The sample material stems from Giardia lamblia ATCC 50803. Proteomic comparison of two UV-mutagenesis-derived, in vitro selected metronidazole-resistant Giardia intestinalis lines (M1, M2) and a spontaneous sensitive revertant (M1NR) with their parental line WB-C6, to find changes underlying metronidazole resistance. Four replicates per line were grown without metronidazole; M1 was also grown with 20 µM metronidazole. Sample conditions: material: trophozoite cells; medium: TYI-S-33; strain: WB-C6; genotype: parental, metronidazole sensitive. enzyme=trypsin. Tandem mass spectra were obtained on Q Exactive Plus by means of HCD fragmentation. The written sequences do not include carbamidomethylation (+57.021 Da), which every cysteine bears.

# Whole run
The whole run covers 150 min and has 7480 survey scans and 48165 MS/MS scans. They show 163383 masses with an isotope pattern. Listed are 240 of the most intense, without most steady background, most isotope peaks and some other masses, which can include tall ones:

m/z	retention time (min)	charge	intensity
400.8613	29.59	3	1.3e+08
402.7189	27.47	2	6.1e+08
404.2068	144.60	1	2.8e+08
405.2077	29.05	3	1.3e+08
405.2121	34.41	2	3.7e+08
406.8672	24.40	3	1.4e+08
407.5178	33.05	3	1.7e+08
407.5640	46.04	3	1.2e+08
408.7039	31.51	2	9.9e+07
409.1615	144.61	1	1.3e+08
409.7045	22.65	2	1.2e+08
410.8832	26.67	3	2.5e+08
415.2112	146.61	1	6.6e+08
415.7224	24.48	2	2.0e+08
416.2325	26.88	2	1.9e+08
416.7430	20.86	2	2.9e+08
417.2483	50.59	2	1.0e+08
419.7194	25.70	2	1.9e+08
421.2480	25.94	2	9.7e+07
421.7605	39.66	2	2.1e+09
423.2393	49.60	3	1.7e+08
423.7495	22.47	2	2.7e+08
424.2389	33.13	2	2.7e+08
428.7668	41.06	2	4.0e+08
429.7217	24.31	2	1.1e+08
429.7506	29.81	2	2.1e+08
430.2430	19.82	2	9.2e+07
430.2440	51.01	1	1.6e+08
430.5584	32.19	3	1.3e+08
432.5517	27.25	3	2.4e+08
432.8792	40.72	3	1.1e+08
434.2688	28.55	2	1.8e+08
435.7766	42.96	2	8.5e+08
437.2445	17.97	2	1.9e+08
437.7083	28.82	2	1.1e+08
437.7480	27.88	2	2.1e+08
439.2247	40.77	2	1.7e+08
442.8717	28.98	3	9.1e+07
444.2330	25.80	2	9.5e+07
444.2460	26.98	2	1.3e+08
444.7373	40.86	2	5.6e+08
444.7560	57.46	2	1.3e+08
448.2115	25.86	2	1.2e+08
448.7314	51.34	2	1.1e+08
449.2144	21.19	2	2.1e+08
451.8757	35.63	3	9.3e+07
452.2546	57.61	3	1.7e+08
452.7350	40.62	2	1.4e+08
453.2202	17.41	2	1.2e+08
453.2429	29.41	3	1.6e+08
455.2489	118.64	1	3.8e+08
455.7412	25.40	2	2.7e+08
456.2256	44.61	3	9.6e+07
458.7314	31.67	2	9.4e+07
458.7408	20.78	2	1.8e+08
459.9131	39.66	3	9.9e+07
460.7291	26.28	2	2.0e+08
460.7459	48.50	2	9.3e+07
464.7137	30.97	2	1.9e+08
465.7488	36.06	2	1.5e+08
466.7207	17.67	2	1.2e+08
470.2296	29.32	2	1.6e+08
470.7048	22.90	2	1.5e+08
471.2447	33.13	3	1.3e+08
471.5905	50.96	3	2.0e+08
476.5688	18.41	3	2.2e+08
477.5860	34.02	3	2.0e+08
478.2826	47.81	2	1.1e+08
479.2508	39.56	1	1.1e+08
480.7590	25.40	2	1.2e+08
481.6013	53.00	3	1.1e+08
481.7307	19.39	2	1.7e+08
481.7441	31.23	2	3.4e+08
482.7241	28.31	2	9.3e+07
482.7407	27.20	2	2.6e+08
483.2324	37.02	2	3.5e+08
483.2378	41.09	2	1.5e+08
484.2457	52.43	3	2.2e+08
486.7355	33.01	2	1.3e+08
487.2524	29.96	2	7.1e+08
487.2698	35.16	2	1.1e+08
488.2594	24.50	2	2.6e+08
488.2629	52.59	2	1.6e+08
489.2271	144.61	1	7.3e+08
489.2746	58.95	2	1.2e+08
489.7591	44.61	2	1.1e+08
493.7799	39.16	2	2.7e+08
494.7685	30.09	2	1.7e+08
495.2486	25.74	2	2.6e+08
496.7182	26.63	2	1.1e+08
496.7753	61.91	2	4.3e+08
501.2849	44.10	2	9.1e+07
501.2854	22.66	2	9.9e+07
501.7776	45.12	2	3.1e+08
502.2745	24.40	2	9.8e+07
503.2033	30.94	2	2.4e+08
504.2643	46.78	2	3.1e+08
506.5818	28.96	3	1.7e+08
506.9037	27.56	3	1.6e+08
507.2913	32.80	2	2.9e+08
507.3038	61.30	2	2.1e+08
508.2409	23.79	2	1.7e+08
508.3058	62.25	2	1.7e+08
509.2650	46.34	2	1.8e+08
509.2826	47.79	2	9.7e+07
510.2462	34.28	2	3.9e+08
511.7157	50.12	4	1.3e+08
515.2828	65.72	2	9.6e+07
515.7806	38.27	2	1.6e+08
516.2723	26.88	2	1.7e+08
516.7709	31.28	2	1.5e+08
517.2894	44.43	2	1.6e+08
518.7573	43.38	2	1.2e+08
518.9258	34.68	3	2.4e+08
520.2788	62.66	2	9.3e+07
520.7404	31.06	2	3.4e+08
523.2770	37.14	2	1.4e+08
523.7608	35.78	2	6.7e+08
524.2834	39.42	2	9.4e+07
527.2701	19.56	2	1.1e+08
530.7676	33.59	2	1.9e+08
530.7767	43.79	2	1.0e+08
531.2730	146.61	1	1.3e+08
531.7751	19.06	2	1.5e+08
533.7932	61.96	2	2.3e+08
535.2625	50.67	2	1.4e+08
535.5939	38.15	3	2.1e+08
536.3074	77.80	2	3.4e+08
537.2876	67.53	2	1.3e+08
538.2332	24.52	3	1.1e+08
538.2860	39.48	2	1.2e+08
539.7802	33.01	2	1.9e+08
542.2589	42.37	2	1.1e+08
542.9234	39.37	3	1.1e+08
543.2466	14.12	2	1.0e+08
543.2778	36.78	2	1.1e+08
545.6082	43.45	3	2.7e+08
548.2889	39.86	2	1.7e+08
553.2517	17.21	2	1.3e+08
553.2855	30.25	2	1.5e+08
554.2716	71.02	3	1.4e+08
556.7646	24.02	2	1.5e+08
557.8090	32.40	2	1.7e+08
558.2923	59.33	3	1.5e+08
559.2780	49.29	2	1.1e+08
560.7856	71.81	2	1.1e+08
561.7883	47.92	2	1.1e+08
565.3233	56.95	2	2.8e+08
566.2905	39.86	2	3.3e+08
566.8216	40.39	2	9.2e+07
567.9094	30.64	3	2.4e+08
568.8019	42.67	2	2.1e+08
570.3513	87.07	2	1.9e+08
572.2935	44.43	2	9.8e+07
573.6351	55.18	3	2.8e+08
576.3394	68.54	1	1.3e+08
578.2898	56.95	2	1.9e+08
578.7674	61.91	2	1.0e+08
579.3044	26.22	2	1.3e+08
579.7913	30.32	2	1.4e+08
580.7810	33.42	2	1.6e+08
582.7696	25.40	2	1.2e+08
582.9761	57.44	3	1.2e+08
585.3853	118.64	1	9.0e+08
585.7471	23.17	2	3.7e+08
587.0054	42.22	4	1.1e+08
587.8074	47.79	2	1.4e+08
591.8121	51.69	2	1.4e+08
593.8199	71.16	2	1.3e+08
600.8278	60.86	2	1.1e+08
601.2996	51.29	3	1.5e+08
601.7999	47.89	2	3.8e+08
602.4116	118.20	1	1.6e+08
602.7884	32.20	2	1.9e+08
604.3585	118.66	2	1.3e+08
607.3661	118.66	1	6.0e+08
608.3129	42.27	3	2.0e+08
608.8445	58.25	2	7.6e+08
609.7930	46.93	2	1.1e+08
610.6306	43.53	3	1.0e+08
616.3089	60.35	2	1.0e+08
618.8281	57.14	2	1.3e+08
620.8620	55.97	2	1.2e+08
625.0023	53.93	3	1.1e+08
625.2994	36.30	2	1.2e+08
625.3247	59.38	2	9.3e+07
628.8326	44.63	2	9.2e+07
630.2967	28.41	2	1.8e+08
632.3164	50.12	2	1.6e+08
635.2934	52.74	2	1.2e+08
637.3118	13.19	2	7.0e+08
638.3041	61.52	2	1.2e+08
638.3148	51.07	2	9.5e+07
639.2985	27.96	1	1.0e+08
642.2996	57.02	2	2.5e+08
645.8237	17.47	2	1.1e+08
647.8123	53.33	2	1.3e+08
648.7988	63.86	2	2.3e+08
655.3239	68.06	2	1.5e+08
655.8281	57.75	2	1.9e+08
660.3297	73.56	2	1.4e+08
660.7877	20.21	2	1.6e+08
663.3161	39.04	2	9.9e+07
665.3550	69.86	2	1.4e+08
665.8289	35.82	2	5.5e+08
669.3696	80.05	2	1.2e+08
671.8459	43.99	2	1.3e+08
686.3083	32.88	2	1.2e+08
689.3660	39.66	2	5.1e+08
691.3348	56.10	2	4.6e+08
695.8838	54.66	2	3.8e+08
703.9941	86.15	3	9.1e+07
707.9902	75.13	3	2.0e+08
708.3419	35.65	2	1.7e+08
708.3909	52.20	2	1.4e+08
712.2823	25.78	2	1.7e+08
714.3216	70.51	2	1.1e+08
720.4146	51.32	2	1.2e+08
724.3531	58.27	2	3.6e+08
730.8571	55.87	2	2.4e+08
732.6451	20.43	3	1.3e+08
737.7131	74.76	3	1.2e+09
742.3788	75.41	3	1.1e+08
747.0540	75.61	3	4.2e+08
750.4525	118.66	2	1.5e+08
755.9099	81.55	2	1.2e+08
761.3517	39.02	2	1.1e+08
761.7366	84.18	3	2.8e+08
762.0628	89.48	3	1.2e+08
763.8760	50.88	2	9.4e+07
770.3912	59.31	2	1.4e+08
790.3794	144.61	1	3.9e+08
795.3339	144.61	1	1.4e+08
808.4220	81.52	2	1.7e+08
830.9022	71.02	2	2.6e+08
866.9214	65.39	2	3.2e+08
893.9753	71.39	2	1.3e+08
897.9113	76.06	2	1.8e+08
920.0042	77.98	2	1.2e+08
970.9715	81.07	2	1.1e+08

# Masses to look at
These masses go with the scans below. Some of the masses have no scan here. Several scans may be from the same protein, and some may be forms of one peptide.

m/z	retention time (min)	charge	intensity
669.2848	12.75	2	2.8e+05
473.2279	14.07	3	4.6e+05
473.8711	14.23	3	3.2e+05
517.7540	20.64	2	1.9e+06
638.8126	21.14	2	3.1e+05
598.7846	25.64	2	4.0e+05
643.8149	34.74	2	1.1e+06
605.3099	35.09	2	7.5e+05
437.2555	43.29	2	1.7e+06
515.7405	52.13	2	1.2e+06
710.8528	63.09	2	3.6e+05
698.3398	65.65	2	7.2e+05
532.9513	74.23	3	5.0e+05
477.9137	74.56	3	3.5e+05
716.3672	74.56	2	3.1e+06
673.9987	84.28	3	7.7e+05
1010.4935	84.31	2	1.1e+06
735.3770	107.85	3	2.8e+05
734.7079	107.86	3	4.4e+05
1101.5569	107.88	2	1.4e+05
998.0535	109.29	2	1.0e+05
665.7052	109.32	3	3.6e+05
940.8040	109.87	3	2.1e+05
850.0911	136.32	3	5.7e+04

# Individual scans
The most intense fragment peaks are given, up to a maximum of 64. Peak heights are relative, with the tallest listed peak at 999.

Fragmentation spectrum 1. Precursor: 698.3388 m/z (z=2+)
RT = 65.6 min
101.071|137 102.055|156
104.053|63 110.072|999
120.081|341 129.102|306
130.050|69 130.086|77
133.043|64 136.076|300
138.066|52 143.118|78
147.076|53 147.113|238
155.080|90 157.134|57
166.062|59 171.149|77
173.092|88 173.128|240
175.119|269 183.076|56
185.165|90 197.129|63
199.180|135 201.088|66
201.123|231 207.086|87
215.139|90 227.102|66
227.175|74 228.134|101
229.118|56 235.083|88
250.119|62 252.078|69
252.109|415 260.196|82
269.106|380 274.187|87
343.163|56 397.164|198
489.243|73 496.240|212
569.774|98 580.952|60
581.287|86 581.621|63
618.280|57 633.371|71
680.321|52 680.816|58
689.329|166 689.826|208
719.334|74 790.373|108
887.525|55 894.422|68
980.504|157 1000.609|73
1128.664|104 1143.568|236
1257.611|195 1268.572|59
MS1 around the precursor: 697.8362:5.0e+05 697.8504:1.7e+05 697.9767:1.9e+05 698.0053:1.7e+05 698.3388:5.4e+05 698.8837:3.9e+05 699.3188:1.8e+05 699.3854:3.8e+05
Best candidate: HNYSELAEYLR with an M+1 precursor - 80%; or other - 20%
From: Ankyrin repeat protein 1 (GL50803_004767, A0A644F929), if the peptide is right
Peak annotations: immonium E 102.06; immonium H 110.07; immonium Y 136.08; y1 175.12; b2-NH3 235.08; b2 252.11; b3-H2O 397.16; precursor-NH3++ 689.33; precursor-NH3++ 13C 689.83; y8 980.50; y9 1143.57; y10 1257.61

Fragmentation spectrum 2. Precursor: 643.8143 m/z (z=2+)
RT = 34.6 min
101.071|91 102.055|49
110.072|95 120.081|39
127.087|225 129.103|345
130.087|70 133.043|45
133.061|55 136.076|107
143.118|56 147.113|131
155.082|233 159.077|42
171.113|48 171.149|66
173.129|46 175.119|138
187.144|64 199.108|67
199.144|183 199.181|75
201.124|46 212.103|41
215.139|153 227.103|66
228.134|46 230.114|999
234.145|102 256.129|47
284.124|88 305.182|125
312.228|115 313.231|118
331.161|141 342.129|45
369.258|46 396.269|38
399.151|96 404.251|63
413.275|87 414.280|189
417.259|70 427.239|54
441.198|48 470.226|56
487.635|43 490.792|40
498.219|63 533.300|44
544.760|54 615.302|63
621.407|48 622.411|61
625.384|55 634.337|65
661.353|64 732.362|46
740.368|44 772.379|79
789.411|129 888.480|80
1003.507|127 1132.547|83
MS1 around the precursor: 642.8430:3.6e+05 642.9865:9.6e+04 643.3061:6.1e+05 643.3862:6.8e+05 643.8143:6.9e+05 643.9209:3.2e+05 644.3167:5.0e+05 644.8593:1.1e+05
Best candidate: GPEDVQQEVASK - 99%
From: Uncharacterized protein (GL50803_005648, A8BSH0)
Peak annotations: immonium Q 101.07; immonium E 102.06; a2 127.09; y1-H2O 129.10; y1-NH3 130.09; y1 147.11; b2 155.08; y2 234.15; a3 256.13; b3 284.12; y3 305.18; internal PED 342.13; b4 399.15; y4 404.25; internal PEDV 441.20; a5 470.23; b5 498.22; y11++ 615.30; y6 661.35; y7-NH3 772.38; y7 789.41; y8 888.48; y9 1003.51; y10 1132.55

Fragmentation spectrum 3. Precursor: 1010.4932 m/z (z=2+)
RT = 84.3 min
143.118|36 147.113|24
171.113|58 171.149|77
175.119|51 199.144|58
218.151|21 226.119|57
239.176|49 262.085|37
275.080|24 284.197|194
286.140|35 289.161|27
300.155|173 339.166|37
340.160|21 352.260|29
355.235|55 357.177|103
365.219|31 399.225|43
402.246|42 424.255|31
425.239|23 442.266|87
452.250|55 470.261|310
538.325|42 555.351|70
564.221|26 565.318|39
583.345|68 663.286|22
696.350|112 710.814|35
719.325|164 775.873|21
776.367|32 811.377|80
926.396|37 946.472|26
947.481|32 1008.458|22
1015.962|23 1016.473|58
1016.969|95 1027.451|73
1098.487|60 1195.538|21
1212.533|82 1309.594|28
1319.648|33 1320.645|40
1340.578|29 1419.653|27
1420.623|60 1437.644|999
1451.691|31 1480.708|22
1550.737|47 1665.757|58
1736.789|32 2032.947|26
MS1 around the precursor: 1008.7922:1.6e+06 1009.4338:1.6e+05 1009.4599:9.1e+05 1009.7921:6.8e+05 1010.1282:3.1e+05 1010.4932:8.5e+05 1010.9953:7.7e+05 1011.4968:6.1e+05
Best candidate: GIIADIPQNATDDMYLNR - 99%
From: Ankyrin repeat protein 1 (GL50803_004767, A0A644F929)
Peak annotations: a2 143.12; b2 171.11; y1 175.12; internal PQ 226.12; b3 284.20; y2 289.16; internal IAD 300.16; internal PQN 340.16; b4 355.24; y3 402.25; a5 442.27; b5-H2O 452.25; b5 470.26; a6 555.35; b6 583.35; y5 696.35; y12-NH3++ 710.81; y12++ 719.33; y13++ 775.87; y6 811.38; y7 926.40; y8 1027.45; y9 1098.49; y10 1212.53; y12-NH3 1420.62; y12 1437.64; y13 1550.74; y14 1665.76; y15 1736.79

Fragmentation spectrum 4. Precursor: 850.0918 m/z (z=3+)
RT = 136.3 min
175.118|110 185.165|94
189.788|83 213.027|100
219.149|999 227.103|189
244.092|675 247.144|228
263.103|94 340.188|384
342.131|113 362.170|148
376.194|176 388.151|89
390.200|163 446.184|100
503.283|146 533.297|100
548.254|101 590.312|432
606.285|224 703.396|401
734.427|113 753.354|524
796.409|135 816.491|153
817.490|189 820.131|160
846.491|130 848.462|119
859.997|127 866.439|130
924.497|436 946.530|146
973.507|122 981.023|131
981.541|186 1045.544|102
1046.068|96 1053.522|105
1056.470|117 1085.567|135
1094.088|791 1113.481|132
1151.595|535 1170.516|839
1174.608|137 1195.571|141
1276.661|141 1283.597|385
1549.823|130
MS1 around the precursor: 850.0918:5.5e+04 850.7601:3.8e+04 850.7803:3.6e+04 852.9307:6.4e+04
Best candidate: ENIPEIVDELILGCSLFTESNR - 90%
From: Kinesin-associated protein (GL50803_00114885, A8BHM5)
Peak annotations: y1 175.12; b2 244.09; internal IPE 340.19; y3 376.19; y9-H2O++ 548.25; y5 606.29; y6 753.35; y7 866.44; y9 1113.48; y10 1170.52; y11 1283.60

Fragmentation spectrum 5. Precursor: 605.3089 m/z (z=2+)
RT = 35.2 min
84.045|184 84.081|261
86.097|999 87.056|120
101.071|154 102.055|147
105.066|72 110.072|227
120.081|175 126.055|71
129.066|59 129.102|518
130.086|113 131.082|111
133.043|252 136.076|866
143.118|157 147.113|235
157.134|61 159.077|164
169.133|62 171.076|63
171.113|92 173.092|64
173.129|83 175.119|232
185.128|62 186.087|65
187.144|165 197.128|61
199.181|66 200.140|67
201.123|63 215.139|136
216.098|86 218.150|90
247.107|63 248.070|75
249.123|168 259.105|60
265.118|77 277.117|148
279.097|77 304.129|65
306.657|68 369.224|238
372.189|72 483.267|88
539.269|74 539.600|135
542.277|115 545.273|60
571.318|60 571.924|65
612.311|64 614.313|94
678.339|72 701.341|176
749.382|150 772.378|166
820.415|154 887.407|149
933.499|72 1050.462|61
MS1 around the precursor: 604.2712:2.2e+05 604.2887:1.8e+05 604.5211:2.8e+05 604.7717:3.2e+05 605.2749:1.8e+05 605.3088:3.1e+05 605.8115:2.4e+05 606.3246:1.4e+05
Best candidate: EFLAATNTNTK - 99%
From: Uncharacterized protein (GL50803_0094654, A8BFI7)
Peak annotations: immonium E-H2O 84.05; immonium K-NH3 84.08; immonium L/I 86.10; immonium N 87.06; a1 102.06; immonium F 120.08; y1-H2O 129.10; y1-NH3 130.09; y1 147.11; a2 249.12; b2-H2O 259.11; b2 277.12; b3-H2O 372.19; y6 678.34; y7 749.38; y8 820.42; y9 933.50

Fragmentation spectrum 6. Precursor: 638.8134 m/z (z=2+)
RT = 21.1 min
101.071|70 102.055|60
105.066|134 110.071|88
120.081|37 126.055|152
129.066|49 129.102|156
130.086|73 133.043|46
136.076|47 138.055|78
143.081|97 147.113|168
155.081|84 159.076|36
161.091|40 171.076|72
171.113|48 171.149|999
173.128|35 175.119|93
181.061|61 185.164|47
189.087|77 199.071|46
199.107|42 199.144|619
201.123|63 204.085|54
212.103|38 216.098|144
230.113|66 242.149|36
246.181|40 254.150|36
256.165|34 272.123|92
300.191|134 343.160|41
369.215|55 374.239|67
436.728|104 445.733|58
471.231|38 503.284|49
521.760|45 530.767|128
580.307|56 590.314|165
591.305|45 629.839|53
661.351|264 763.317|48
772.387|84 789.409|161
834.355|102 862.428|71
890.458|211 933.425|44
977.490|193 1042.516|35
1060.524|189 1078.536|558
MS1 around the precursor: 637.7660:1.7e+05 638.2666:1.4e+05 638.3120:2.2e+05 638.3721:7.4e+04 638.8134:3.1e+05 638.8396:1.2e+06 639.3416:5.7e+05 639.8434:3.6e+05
Best candidate: SQPTSALQDSNK with an M+1 precursor - 55%; or other - 45%
From: Uncharacterized protein (GL50803_005648, A8BSH0), if the peptide is right
Peak annotations: immonium Q 101.07; y1-H2O 129.10; y1-NH3 130.09; y1 147.11; b2-NH3 199.07; b2 216.10; y10-H2O++ 521.76; y10++ 530.77; y8 862.43; y10-H2O 1042.52; y10 1060.52

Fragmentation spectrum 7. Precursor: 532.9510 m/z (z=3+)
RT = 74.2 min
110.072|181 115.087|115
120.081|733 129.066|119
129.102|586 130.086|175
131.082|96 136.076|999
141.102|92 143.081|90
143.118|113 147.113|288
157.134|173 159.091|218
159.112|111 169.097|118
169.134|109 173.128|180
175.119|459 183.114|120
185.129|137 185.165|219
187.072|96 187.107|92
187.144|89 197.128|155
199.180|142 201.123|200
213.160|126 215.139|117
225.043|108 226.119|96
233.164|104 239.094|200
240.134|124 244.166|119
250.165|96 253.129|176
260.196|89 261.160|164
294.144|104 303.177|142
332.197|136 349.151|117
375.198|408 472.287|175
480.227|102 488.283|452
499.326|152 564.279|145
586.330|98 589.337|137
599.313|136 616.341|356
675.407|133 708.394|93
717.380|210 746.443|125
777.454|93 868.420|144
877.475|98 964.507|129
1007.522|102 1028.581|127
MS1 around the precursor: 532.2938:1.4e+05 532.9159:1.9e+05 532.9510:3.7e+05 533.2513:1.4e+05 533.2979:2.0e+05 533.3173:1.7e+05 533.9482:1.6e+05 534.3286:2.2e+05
Best candidate: YGQLKDYLQIAER - 99%
From: Ankyrin repeat protein 1 (GL50803_004767, A0A644F929)
Peak annotations: immonium Y 136.08; y1 175.12; b3 349.15; y3 375.20; y4 488.28; y5-NH3 599.31; y5 616.34; b7 868.42; y8 1007.52

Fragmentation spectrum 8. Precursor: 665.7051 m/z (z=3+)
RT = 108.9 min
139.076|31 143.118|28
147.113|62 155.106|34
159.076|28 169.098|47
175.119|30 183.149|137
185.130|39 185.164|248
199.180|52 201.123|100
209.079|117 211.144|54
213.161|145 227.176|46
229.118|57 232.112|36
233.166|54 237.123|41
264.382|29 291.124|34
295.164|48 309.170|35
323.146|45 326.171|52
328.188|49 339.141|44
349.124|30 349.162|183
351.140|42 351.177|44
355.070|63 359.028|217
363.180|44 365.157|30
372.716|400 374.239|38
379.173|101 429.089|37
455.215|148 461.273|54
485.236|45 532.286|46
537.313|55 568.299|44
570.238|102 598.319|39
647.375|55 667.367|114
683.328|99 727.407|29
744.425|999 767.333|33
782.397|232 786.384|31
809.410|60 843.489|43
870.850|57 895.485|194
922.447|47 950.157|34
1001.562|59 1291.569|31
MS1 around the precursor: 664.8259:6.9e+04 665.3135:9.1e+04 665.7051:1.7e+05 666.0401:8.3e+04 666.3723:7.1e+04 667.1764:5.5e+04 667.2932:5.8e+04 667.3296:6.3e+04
Best candidate: VIDPIEDIVSAVPSVSNIK - 99%
From: Ankyrin repeat protein 1 (GL50803_004767, A0A644F929)
Peak annotations: y1 147.11; internal SA 159.08; internal PI-CO 183.15; a2 185.16; internal ID-CO 201.12; internal PI 211.14; b2 213.16; internal ID 229.12; internal IDP 326.17; b3 328.19; y7++ 372.72; y3 374.24; internal DPIE 455.22; y4 461.27; internal PSVSN 485.24; internal PIEDI 568.30; internal PSVSNI 598.32; y6 647.38; b6 667.37; y7-NH3 727.41; y7 744.43; b7 782.40; y8 843.49; b8 895.49; y10 1001.56

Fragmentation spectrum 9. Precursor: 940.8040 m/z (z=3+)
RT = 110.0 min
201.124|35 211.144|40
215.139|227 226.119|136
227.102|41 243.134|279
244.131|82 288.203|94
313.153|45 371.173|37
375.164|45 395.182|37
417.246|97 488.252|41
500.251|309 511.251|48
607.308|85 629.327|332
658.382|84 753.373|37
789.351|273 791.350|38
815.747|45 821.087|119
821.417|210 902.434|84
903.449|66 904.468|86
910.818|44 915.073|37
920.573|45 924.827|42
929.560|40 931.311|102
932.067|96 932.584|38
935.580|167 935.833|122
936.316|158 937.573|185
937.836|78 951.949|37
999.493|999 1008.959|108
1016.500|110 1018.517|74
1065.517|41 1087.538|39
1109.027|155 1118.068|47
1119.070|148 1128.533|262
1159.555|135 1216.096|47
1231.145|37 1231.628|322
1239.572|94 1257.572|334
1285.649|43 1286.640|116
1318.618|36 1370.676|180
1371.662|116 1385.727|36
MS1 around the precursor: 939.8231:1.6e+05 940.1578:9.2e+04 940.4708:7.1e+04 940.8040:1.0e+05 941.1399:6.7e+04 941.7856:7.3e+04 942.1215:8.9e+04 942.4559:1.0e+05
Best candidate: unknown

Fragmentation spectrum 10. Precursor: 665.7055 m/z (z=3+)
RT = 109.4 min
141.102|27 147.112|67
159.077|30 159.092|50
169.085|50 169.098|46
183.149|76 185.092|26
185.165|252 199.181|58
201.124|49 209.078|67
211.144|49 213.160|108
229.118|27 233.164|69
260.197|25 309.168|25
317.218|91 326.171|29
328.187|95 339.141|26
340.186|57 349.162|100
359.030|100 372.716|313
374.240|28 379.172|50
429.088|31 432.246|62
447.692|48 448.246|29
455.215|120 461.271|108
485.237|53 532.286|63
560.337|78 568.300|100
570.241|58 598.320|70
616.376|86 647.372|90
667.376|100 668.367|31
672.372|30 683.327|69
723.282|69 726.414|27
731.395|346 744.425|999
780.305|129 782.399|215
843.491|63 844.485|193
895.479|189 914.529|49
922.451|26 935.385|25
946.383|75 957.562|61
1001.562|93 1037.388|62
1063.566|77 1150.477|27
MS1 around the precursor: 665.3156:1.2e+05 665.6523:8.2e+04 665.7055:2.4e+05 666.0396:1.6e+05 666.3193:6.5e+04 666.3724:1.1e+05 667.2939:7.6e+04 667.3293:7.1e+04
The same precursor as scan 8. Shared peaks include scan 8's y1, y3, y4, y6, y7, y7++, y8 and y10.
Best candidate: VIDPIEDIVSAVPSVSNIK - 99%
From: Ankyrin repeat protein 1 (GL50803_004767, A0A644F929)
Peak annotations: y1 147.11; internal SA 159.08; internal PI-CO 183.15; internal PS 185.09; a2 185.17; internal ID-CO 201.12; internal PI 211.14; b2 213.16; internal ID 229.12; y2 260.20; internal IDP 326.17; b3 328.19; internal PIE 340.19; y7++ 372.72; y3 374.24; internal DPIE 455.22; y4 461.27; internal PSVSN 485.24; y5 560.34; internal PIEDI 568.30; internal PSVSNI 598.32; y6 647.37; y7-H2O 726.41; y7 744.43; b7 782.40; y8 843.49; b8 895.48; y9 914.53; y10 1001.56; b10-H2O 1063.57

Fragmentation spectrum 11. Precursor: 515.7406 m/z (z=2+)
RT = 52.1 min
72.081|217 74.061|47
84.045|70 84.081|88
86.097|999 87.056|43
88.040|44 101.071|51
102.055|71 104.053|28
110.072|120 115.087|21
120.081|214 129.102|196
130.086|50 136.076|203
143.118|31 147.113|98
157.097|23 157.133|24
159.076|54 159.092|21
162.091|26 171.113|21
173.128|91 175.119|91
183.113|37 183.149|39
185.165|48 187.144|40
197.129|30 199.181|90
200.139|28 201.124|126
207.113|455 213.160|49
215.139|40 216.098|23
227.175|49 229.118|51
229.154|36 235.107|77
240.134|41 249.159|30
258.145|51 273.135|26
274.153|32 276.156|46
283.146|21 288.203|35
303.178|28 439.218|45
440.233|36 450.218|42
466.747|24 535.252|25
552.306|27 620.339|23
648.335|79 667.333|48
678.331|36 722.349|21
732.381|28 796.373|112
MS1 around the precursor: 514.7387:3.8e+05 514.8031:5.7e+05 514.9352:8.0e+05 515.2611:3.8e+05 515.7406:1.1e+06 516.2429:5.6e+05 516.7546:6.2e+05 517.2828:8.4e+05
Best candidate: SFEDIYEK - 99%
From: Kinase, NEK (GL50803_0091220, A0A644F678)
Peak annotations: immonium E-H2O 84.05; immonium K-NH3 84.08; immonium L/I 86.10; immonium D 88.04; immonium E 102.06; immonium F 120.08; y1-H2O 129.10; y1-NH3 130.09; immonium Y 136.08; y1 147.11; internal DI-CO 201.12; a2 207.11; internal DI 229.12; b2 235.11; y2-H2O 258.15; y2 276.16; y3 439.22; y4 552.31; y5 667.33; y6 796.37

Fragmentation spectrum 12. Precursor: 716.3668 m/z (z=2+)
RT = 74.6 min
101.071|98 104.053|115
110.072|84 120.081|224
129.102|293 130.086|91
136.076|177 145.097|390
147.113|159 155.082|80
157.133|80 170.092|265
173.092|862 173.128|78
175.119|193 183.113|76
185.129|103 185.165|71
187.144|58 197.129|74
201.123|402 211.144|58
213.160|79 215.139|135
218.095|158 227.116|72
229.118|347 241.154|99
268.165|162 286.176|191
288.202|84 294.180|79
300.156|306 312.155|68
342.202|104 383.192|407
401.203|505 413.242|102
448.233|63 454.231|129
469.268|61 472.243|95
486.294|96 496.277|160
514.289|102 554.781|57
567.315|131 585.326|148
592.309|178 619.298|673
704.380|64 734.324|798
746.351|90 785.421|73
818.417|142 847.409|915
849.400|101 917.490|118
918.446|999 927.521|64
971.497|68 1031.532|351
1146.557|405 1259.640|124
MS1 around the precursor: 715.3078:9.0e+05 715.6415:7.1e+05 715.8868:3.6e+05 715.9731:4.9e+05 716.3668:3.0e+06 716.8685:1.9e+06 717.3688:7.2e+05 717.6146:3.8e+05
Best candidate: TALDLAIDGNCLR - 99%
From: Ankyrin repeat protein 1 (GL50803_004767, A0A644F929)
Peak annotations: a2 145.10; b2-H2O 155.08; internal AL-CO 157.13; b2 173.09; y1 175.12; internal AL 185.13; internal LD-CO 201.12; internal LD 229.12; b3-H2O 268.17; b3 286.18; y2 288.20; internal ALD 300.16; internal LDL 342.20; b4-H2O 383.19; b4 401.20; internal ALDL 413.24; y3 448.23; a5 486.29; b5-H2O 496.28; b5 514.29; b6-H2O 567.32; b6 585.33; y5 619.30; y6 734.32; y7 847.41; y8 918.45; y9 1031.53; y10 1146.56; y11 1259.64

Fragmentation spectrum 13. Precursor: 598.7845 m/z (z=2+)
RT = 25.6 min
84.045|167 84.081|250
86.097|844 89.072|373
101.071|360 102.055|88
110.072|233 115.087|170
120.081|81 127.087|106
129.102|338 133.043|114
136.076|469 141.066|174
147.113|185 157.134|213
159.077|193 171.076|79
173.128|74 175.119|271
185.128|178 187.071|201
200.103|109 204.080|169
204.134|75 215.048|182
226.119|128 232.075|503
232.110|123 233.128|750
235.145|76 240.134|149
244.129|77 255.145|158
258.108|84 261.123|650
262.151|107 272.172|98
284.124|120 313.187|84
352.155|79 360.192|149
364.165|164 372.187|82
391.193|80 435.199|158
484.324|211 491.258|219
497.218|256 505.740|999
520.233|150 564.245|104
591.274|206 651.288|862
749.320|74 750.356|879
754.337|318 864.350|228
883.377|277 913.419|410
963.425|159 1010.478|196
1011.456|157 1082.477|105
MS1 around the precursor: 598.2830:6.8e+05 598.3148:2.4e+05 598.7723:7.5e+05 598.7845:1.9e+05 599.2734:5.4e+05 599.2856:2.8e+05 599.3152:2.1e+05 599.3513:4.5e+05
Best candidate: IAQEYAEESR with an M+1 precursor - 99%
From: Kinesin like protein (GL50803_00112729, A8BC01)
Peak annotations: immonium E-H2O 84.05; immonium L/I 86.10; immonium Q 101.07; immonium E 102.06; immonium Y 136.08; a2 157.13; y1 175.12; b2 185.13; y2 262.15; b3 313.19; y3 391.19; y8-H2O++ 497.22; y4 520.23; y5 591.27; y6 754.34; y7 883.38; y9 1082.48

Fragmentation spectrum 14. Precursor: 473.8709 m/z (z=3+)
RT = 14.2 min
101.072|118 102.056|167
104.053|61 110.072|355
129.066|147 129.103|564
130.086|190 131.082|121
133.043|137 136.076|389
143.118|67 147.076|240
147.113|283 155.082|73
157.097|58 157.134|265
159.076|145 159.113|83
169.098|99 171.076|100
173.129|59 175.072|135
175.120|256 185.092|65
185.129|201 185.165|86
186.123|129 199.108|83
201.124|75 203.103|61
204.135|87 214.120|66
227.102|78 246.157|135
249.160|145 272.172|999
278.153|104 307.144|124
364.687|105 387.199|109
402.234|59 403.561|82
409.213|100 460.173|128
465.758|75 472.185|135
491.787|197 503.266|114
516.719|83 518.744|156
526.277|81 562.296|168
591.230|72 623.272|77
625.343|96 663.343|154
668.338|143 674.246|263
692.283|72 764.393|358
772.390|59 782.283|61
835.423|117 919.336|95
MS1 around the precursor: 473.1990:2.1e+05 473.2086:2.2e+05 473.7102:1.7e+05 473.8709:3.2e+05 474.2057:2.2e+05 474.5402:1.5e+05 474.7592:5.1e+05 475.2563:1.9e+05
Best candidate: SSNVIHECCEGK - 99%
From: Kinesin like protein (GL50803_00112729, A8BC01)
Peak annotations: immonium E 102.06; immonium H 110.07; y1-H2O 129.10; y1-NH3 130.09; immonium C(cam) 133.04; a2 147.08; y1 147.11; b2 175.07; y2-H2O 186.12; y2 204.14; y7++ 460.17; y8++ 516.72; y10++ 623.27; y6 782.28; y7 919.34

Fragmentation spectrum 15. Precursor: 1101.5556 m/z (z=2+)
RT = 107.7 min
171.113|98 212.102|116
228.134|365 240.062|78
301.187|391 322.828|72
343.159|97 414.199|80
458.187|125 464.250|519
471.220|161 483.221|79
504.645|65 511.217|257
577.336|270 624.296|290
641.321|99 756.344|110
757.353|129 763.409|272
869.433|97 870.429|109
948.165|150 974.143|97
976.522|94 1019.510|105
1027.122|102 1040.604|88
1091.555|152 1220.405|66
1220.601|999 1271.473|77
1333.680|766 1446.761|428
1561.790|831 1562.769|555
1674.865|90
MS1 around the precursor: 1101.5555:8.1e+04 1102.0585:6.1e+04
Best candidate: AVGADNLDLIEDNVWIYGPK - 99%
From: Ankyrin repeat protein 1 (GL50803_004767, A0A644F929)
Peak annotations: b2 171.11; b3 228.13; y3 301.19; internal DNL 343.16; b5 414.20; internal DNLD 458.19; y4 464.25; b6-NH3 511.22; y5 577.34; b7-NH3 624.30; b7 641.32; b8 756.34; y6 763.41; b9 869.43; y8 976.52; y9 1091.56; y10 1220.60; y11 1333.68; y12 1446.76; y13 1561.79; y14 1674.87

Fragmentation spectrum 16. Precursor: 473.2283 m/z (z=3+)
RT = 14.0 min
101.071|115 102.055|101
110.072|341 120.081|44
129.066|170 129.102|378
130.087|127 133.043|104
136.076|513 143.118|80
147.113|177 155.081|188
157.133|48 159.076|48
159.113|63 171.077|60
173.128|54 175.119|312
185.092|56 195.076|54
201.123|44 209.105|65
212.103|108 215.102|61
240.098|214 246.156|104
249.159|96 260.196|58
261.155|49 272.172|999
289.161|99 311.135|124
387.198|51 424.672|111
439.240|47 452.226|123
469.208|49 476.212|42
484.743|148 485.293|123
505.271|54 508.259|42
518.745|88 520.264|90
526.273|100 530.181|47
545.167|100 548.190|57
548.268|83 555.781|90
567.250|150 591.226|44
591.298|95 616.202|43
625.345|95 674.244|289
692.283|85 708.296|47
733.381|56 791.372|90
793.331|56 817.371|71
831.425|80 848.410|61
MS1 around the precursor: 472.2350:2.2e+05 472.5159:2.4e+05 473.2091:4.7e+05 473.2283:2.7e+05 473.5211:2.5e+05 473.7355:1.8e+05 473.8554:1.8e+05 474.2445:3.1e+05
Best candidate: RPNASVTTDDDAR - 90%
From: Uncharacterized protein (GL50803_005648, A8BSH0)
Peak annotations: y1 175.12; y2 246.16; b4 439.24; y4 476.21; b5-H2O 508.26; b5 526.27; b6 625.35; y6 692.28; y7 793.33

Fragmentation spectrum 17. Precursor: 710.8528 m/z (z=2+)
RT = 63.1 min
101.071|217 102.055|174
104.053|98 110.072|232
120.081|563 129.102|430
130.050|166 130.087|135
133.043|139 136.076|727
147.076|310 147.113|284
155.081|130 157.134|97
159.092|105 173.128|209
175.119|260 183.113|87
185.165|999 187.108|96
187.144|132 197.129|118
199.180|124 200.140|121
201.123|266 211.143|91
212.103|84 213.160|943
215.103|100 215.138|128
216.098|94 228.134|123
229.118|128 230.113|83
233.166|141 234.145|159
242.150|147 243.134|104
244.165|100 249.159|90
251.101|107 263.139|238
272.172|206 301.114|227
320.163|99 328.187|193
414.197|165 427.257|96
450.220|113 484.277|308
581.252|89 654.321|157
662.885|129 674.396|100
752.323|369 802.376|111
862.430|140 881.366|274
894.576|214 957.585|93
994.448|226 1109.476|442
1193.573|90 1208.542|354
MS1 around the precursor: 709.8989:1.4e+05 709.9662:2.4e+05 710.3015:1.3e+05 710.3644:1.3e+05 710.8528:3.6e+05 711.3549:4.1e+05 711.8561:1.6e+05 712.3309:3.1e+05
Best candidate: VLVDLEGNMTDSK - 99%
From: Kinase, NEK (GL50803_0091220, A0A644F678)
Peak annotations: immonium E 102.06; immonium M 104.05; y1-H2O 129.10; y1-NH3 130.09; y1 147.11; a2 185.17; b2 213.16; y2 234.15; internal EGN 301.11; internal LVD 328.19; internal LEGN 414.20; b4 427.26; y4 450.22; y5 581.25; y7 752.32; y8 881.37; y9 994.45; y10 1109.48; y11 1208.54

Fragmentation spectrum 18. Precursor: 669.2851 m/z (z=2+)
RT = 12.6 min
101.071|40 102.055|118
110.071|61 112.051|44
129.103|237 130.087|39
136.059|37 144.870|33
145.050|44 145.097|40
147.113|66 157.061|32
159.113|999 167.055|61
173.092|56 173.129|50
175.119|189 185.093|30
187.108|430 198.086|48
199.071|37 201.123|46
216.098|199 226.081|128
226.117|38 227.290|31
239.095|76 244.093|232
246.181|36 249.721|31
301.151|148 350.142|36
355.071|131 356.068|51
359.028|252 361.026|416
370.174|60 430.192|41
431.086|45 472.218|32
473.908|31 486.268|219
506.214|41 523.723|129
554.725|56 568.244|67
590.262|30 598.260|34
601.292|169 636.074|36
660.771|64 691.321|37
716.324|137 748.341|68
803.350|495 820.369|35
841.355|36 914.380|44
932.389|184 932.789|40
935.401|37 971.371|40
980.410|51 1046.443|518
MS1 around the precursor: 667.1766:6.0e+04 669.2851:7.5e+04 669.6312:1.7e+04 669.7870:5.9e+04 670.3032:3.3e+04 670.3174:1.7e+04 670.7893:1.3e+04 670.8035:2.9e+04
Best candidate: unassigned

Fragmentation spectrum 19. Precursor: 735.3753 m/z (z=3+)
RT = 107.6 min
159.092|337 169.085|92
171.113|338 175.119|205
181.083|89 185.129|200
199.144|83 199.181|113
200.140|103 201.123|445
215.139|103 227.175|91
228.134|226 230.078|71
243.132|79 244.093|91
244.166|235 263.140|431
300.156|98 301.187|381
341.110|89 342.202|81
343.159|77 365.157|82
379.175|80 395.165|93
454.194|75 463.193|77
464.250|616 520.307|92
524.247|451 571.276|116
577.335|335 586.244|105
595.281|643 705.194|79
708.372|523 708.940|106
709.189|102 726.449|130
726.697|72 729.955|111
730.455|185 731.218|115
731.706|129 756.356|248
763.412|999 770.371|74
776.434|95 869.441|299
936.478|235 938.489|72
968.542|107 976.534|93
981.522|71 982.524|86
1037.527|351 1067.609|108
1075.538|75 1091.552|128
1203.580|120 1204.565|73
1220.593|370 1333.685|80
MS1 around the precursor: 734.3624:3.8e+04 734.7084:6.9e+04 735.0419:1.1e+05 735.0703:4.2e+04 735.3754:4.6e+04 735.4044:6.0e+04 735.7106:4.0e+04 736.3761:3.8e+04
Best candidate: AVGADNLDLIEDNVWIYGPK with an M+2 precursor - 99%
From: Ankyrin repeat protein 1 (GL50803_004767, A0A644F929)
Peak annotations: immonium W 159.09; b2 171.11; internal LI-CO 199.18; a3 200.14; internal IE-CO 215.14; internal LI 227.18; b3 228.13; internal DN 230.08; internal IE 243.13; internal GAD 244.09; y2 244.17; y3 301.19; internal LDL 342.20; internal DNL 343.16; y4 464.25; y5 577.34; b8 756.36; y6 763.41; b9 869.44; y8 976.53; b10 982.52; y9 1091.55; y10-NH3 1203.58; y10 1220.59; y11 1333.69

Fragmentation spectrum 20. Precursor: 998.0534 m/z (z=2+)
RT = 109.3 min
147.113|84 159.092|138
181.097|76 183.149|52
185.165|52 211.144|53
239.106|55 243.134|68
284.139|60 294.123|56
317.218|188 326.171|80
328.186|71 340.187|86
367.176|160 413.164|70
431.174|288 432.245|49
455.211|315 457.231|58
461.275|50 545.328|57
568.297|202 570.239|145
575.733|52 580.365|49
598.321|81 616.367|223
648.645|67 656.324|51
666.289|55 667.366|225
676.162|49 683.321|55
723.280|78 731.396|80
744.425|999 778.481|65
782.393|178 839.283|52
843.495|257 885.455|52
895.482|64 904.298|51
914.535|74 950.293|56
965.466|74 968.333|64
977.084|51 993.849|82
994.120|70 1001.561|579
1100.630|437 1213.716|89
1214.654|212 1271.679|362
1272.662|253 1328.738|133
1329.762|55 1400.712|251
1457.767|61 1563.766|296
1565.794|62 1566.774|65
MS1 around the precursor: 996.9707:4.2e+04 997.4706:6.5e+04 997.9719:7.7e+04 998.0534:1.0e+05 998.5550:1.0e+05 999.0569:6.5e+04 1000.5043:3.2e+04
Same neutral mass as scan 8, at another charge and at about the same time. The peaks in common include that scan's b6, b7, b8, y1, y4, y7, y8 and y10.
Best candidate: VIDPIEDIVSAVPSVSNIK - 99%
From: Ankyrin repeat protein 1 (GL50803_004767, A0A644F929)
Peak annotations: y1 147.11; a2 185.17; internal IDP 326.17; b3 328.19; internal PIE 340.19; internal DPIE 455.21; internal EDIV 457.23; y4 461.28; internal PIEDI 568.30; internal PSVSNI 598.32; b6 667.37; y7 744.43; b7 782.39; y8 843.50; b8 895.48; y9 914.54; y10 1001.56; y11 1100.63; y12 1213.72; y13 1328.74; y14 1457.77

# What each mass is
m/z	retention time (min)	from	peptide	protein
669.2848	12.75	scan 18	unassigned	-
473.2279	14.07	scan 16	RPNASVTTDDDAR	Uncharacterized protein (A8BSH0)
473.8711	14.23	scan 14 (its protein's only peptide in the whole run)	SSNVIHECCEGK	Kinesin like protein (A8BC01) (rests on one peptide)
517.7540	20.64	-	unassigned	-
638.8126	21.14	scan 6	SQPTSALQDSNK with an M+1 precursor (uncertain)	Uncharacterized protein (A8BSH0), if the peptide is right
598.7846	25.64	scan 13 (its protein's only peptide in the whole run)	IAQEYAEESR with an M+1 precursor	Kinesin like protein (A8BC01) (rests on one peptide)
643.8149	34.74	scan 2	GPEDVQQEVASK	Uncharacterized protein (A8BSH0)
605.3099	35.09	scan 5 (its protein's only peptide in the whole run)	EFLAATNTNTK	Uncharacterized protein (A8BFI7) (rests on one peptide)
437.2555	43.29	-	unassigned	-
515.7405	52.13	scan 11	SFEDIYEK	Kinase, NEK (A0A644F678)
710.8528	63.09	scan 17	VLVDLEGNMTDSK	Kinase, NEK (A0A644F678)
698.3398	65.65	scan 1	HNYSELAEYLR with an M+1 precursor (uncertain)	Ankyrin repeat protein 1 (A0A644F929), if the peptide is right
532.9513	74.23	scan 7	YGQLKDYLQIAER	Ankyrin repeat protein 1 (A0A644F929)
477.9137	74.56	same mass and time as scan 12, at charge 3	TALDLAIDGNCLR	Ankyrin repeat protein 1 (A0A644F929)
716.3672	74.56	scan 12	TALDLAIDGNCLR	Ankyrin repeat protein 1 (A0A644F929)
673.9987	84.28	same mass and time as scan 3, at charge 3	GIIADIPQNATDDMYLNR	Ankyrin repeat protein 1 (A0A644F929)
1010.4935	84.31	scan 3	GIIADIPQNATDDMYLNR	Ankyrin repeat protein 1 (A0A644F929)
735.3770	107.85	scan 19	AVGADNLDLIEDNVWIYGPK with an M+2 precursor	Ankyrin repeat protein 1 (A0A644F929)
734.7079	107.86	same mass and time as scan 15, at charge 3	AVGADNLDLIEDNVWIYGPK	Ankyrin repeat protein 1 (A0A644F929)
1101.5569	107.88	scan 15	AVGADNLDLIEDNVWIYGPK	Ankyrin repeat protein 1 (A0A644F929)
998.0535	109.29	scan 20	VIDPIEDIVSAVPSVSNIK	Ankyrin repeat protein 1 (A0A644F929)
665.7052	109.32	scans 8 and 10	VIDPIEDIVSAVPSVSNIK	Ankyrin repeat protein 1 (A0A644F929)
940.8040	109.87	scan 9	unassigned	-
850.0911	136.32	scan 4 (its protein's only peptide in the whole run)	ENIPEIVDELILGCSLFTESNR	Kinesin-associated protein (A8BHM5) (rests on one peptide)

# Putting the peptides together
- Scans 2 and 16: 2 peptides of Uncharacterized protein (GL50803_005648, A8BSH0). These scans cover residues 307-319 and 486-497 of its 888 residues. Scan 6 may belong here too.
- Scans 3, 7, 8, 10, 12, 15, 19 and 20: 5 peptides of Ankyrin repeat protein 1 (GL50803_004767, A0A644F929). These scans cover residues 12-31, 131-143, 157-169 and 181-217 of its 287 residues. Scan 1 may belong here too.
- Scans 11 and 17: 2 peptides of Kinase, NEK (GL50803_0091220, A0A644F678). These scans cover residues 6-13 and 989-1001 of its 1144 residues.
- Scans 13 and 14: 2 peptides of Kinesin like protein (GL50803_00112729, A8BC01). These scans cover residues 592-601 and 686-697 of its 1108 residues.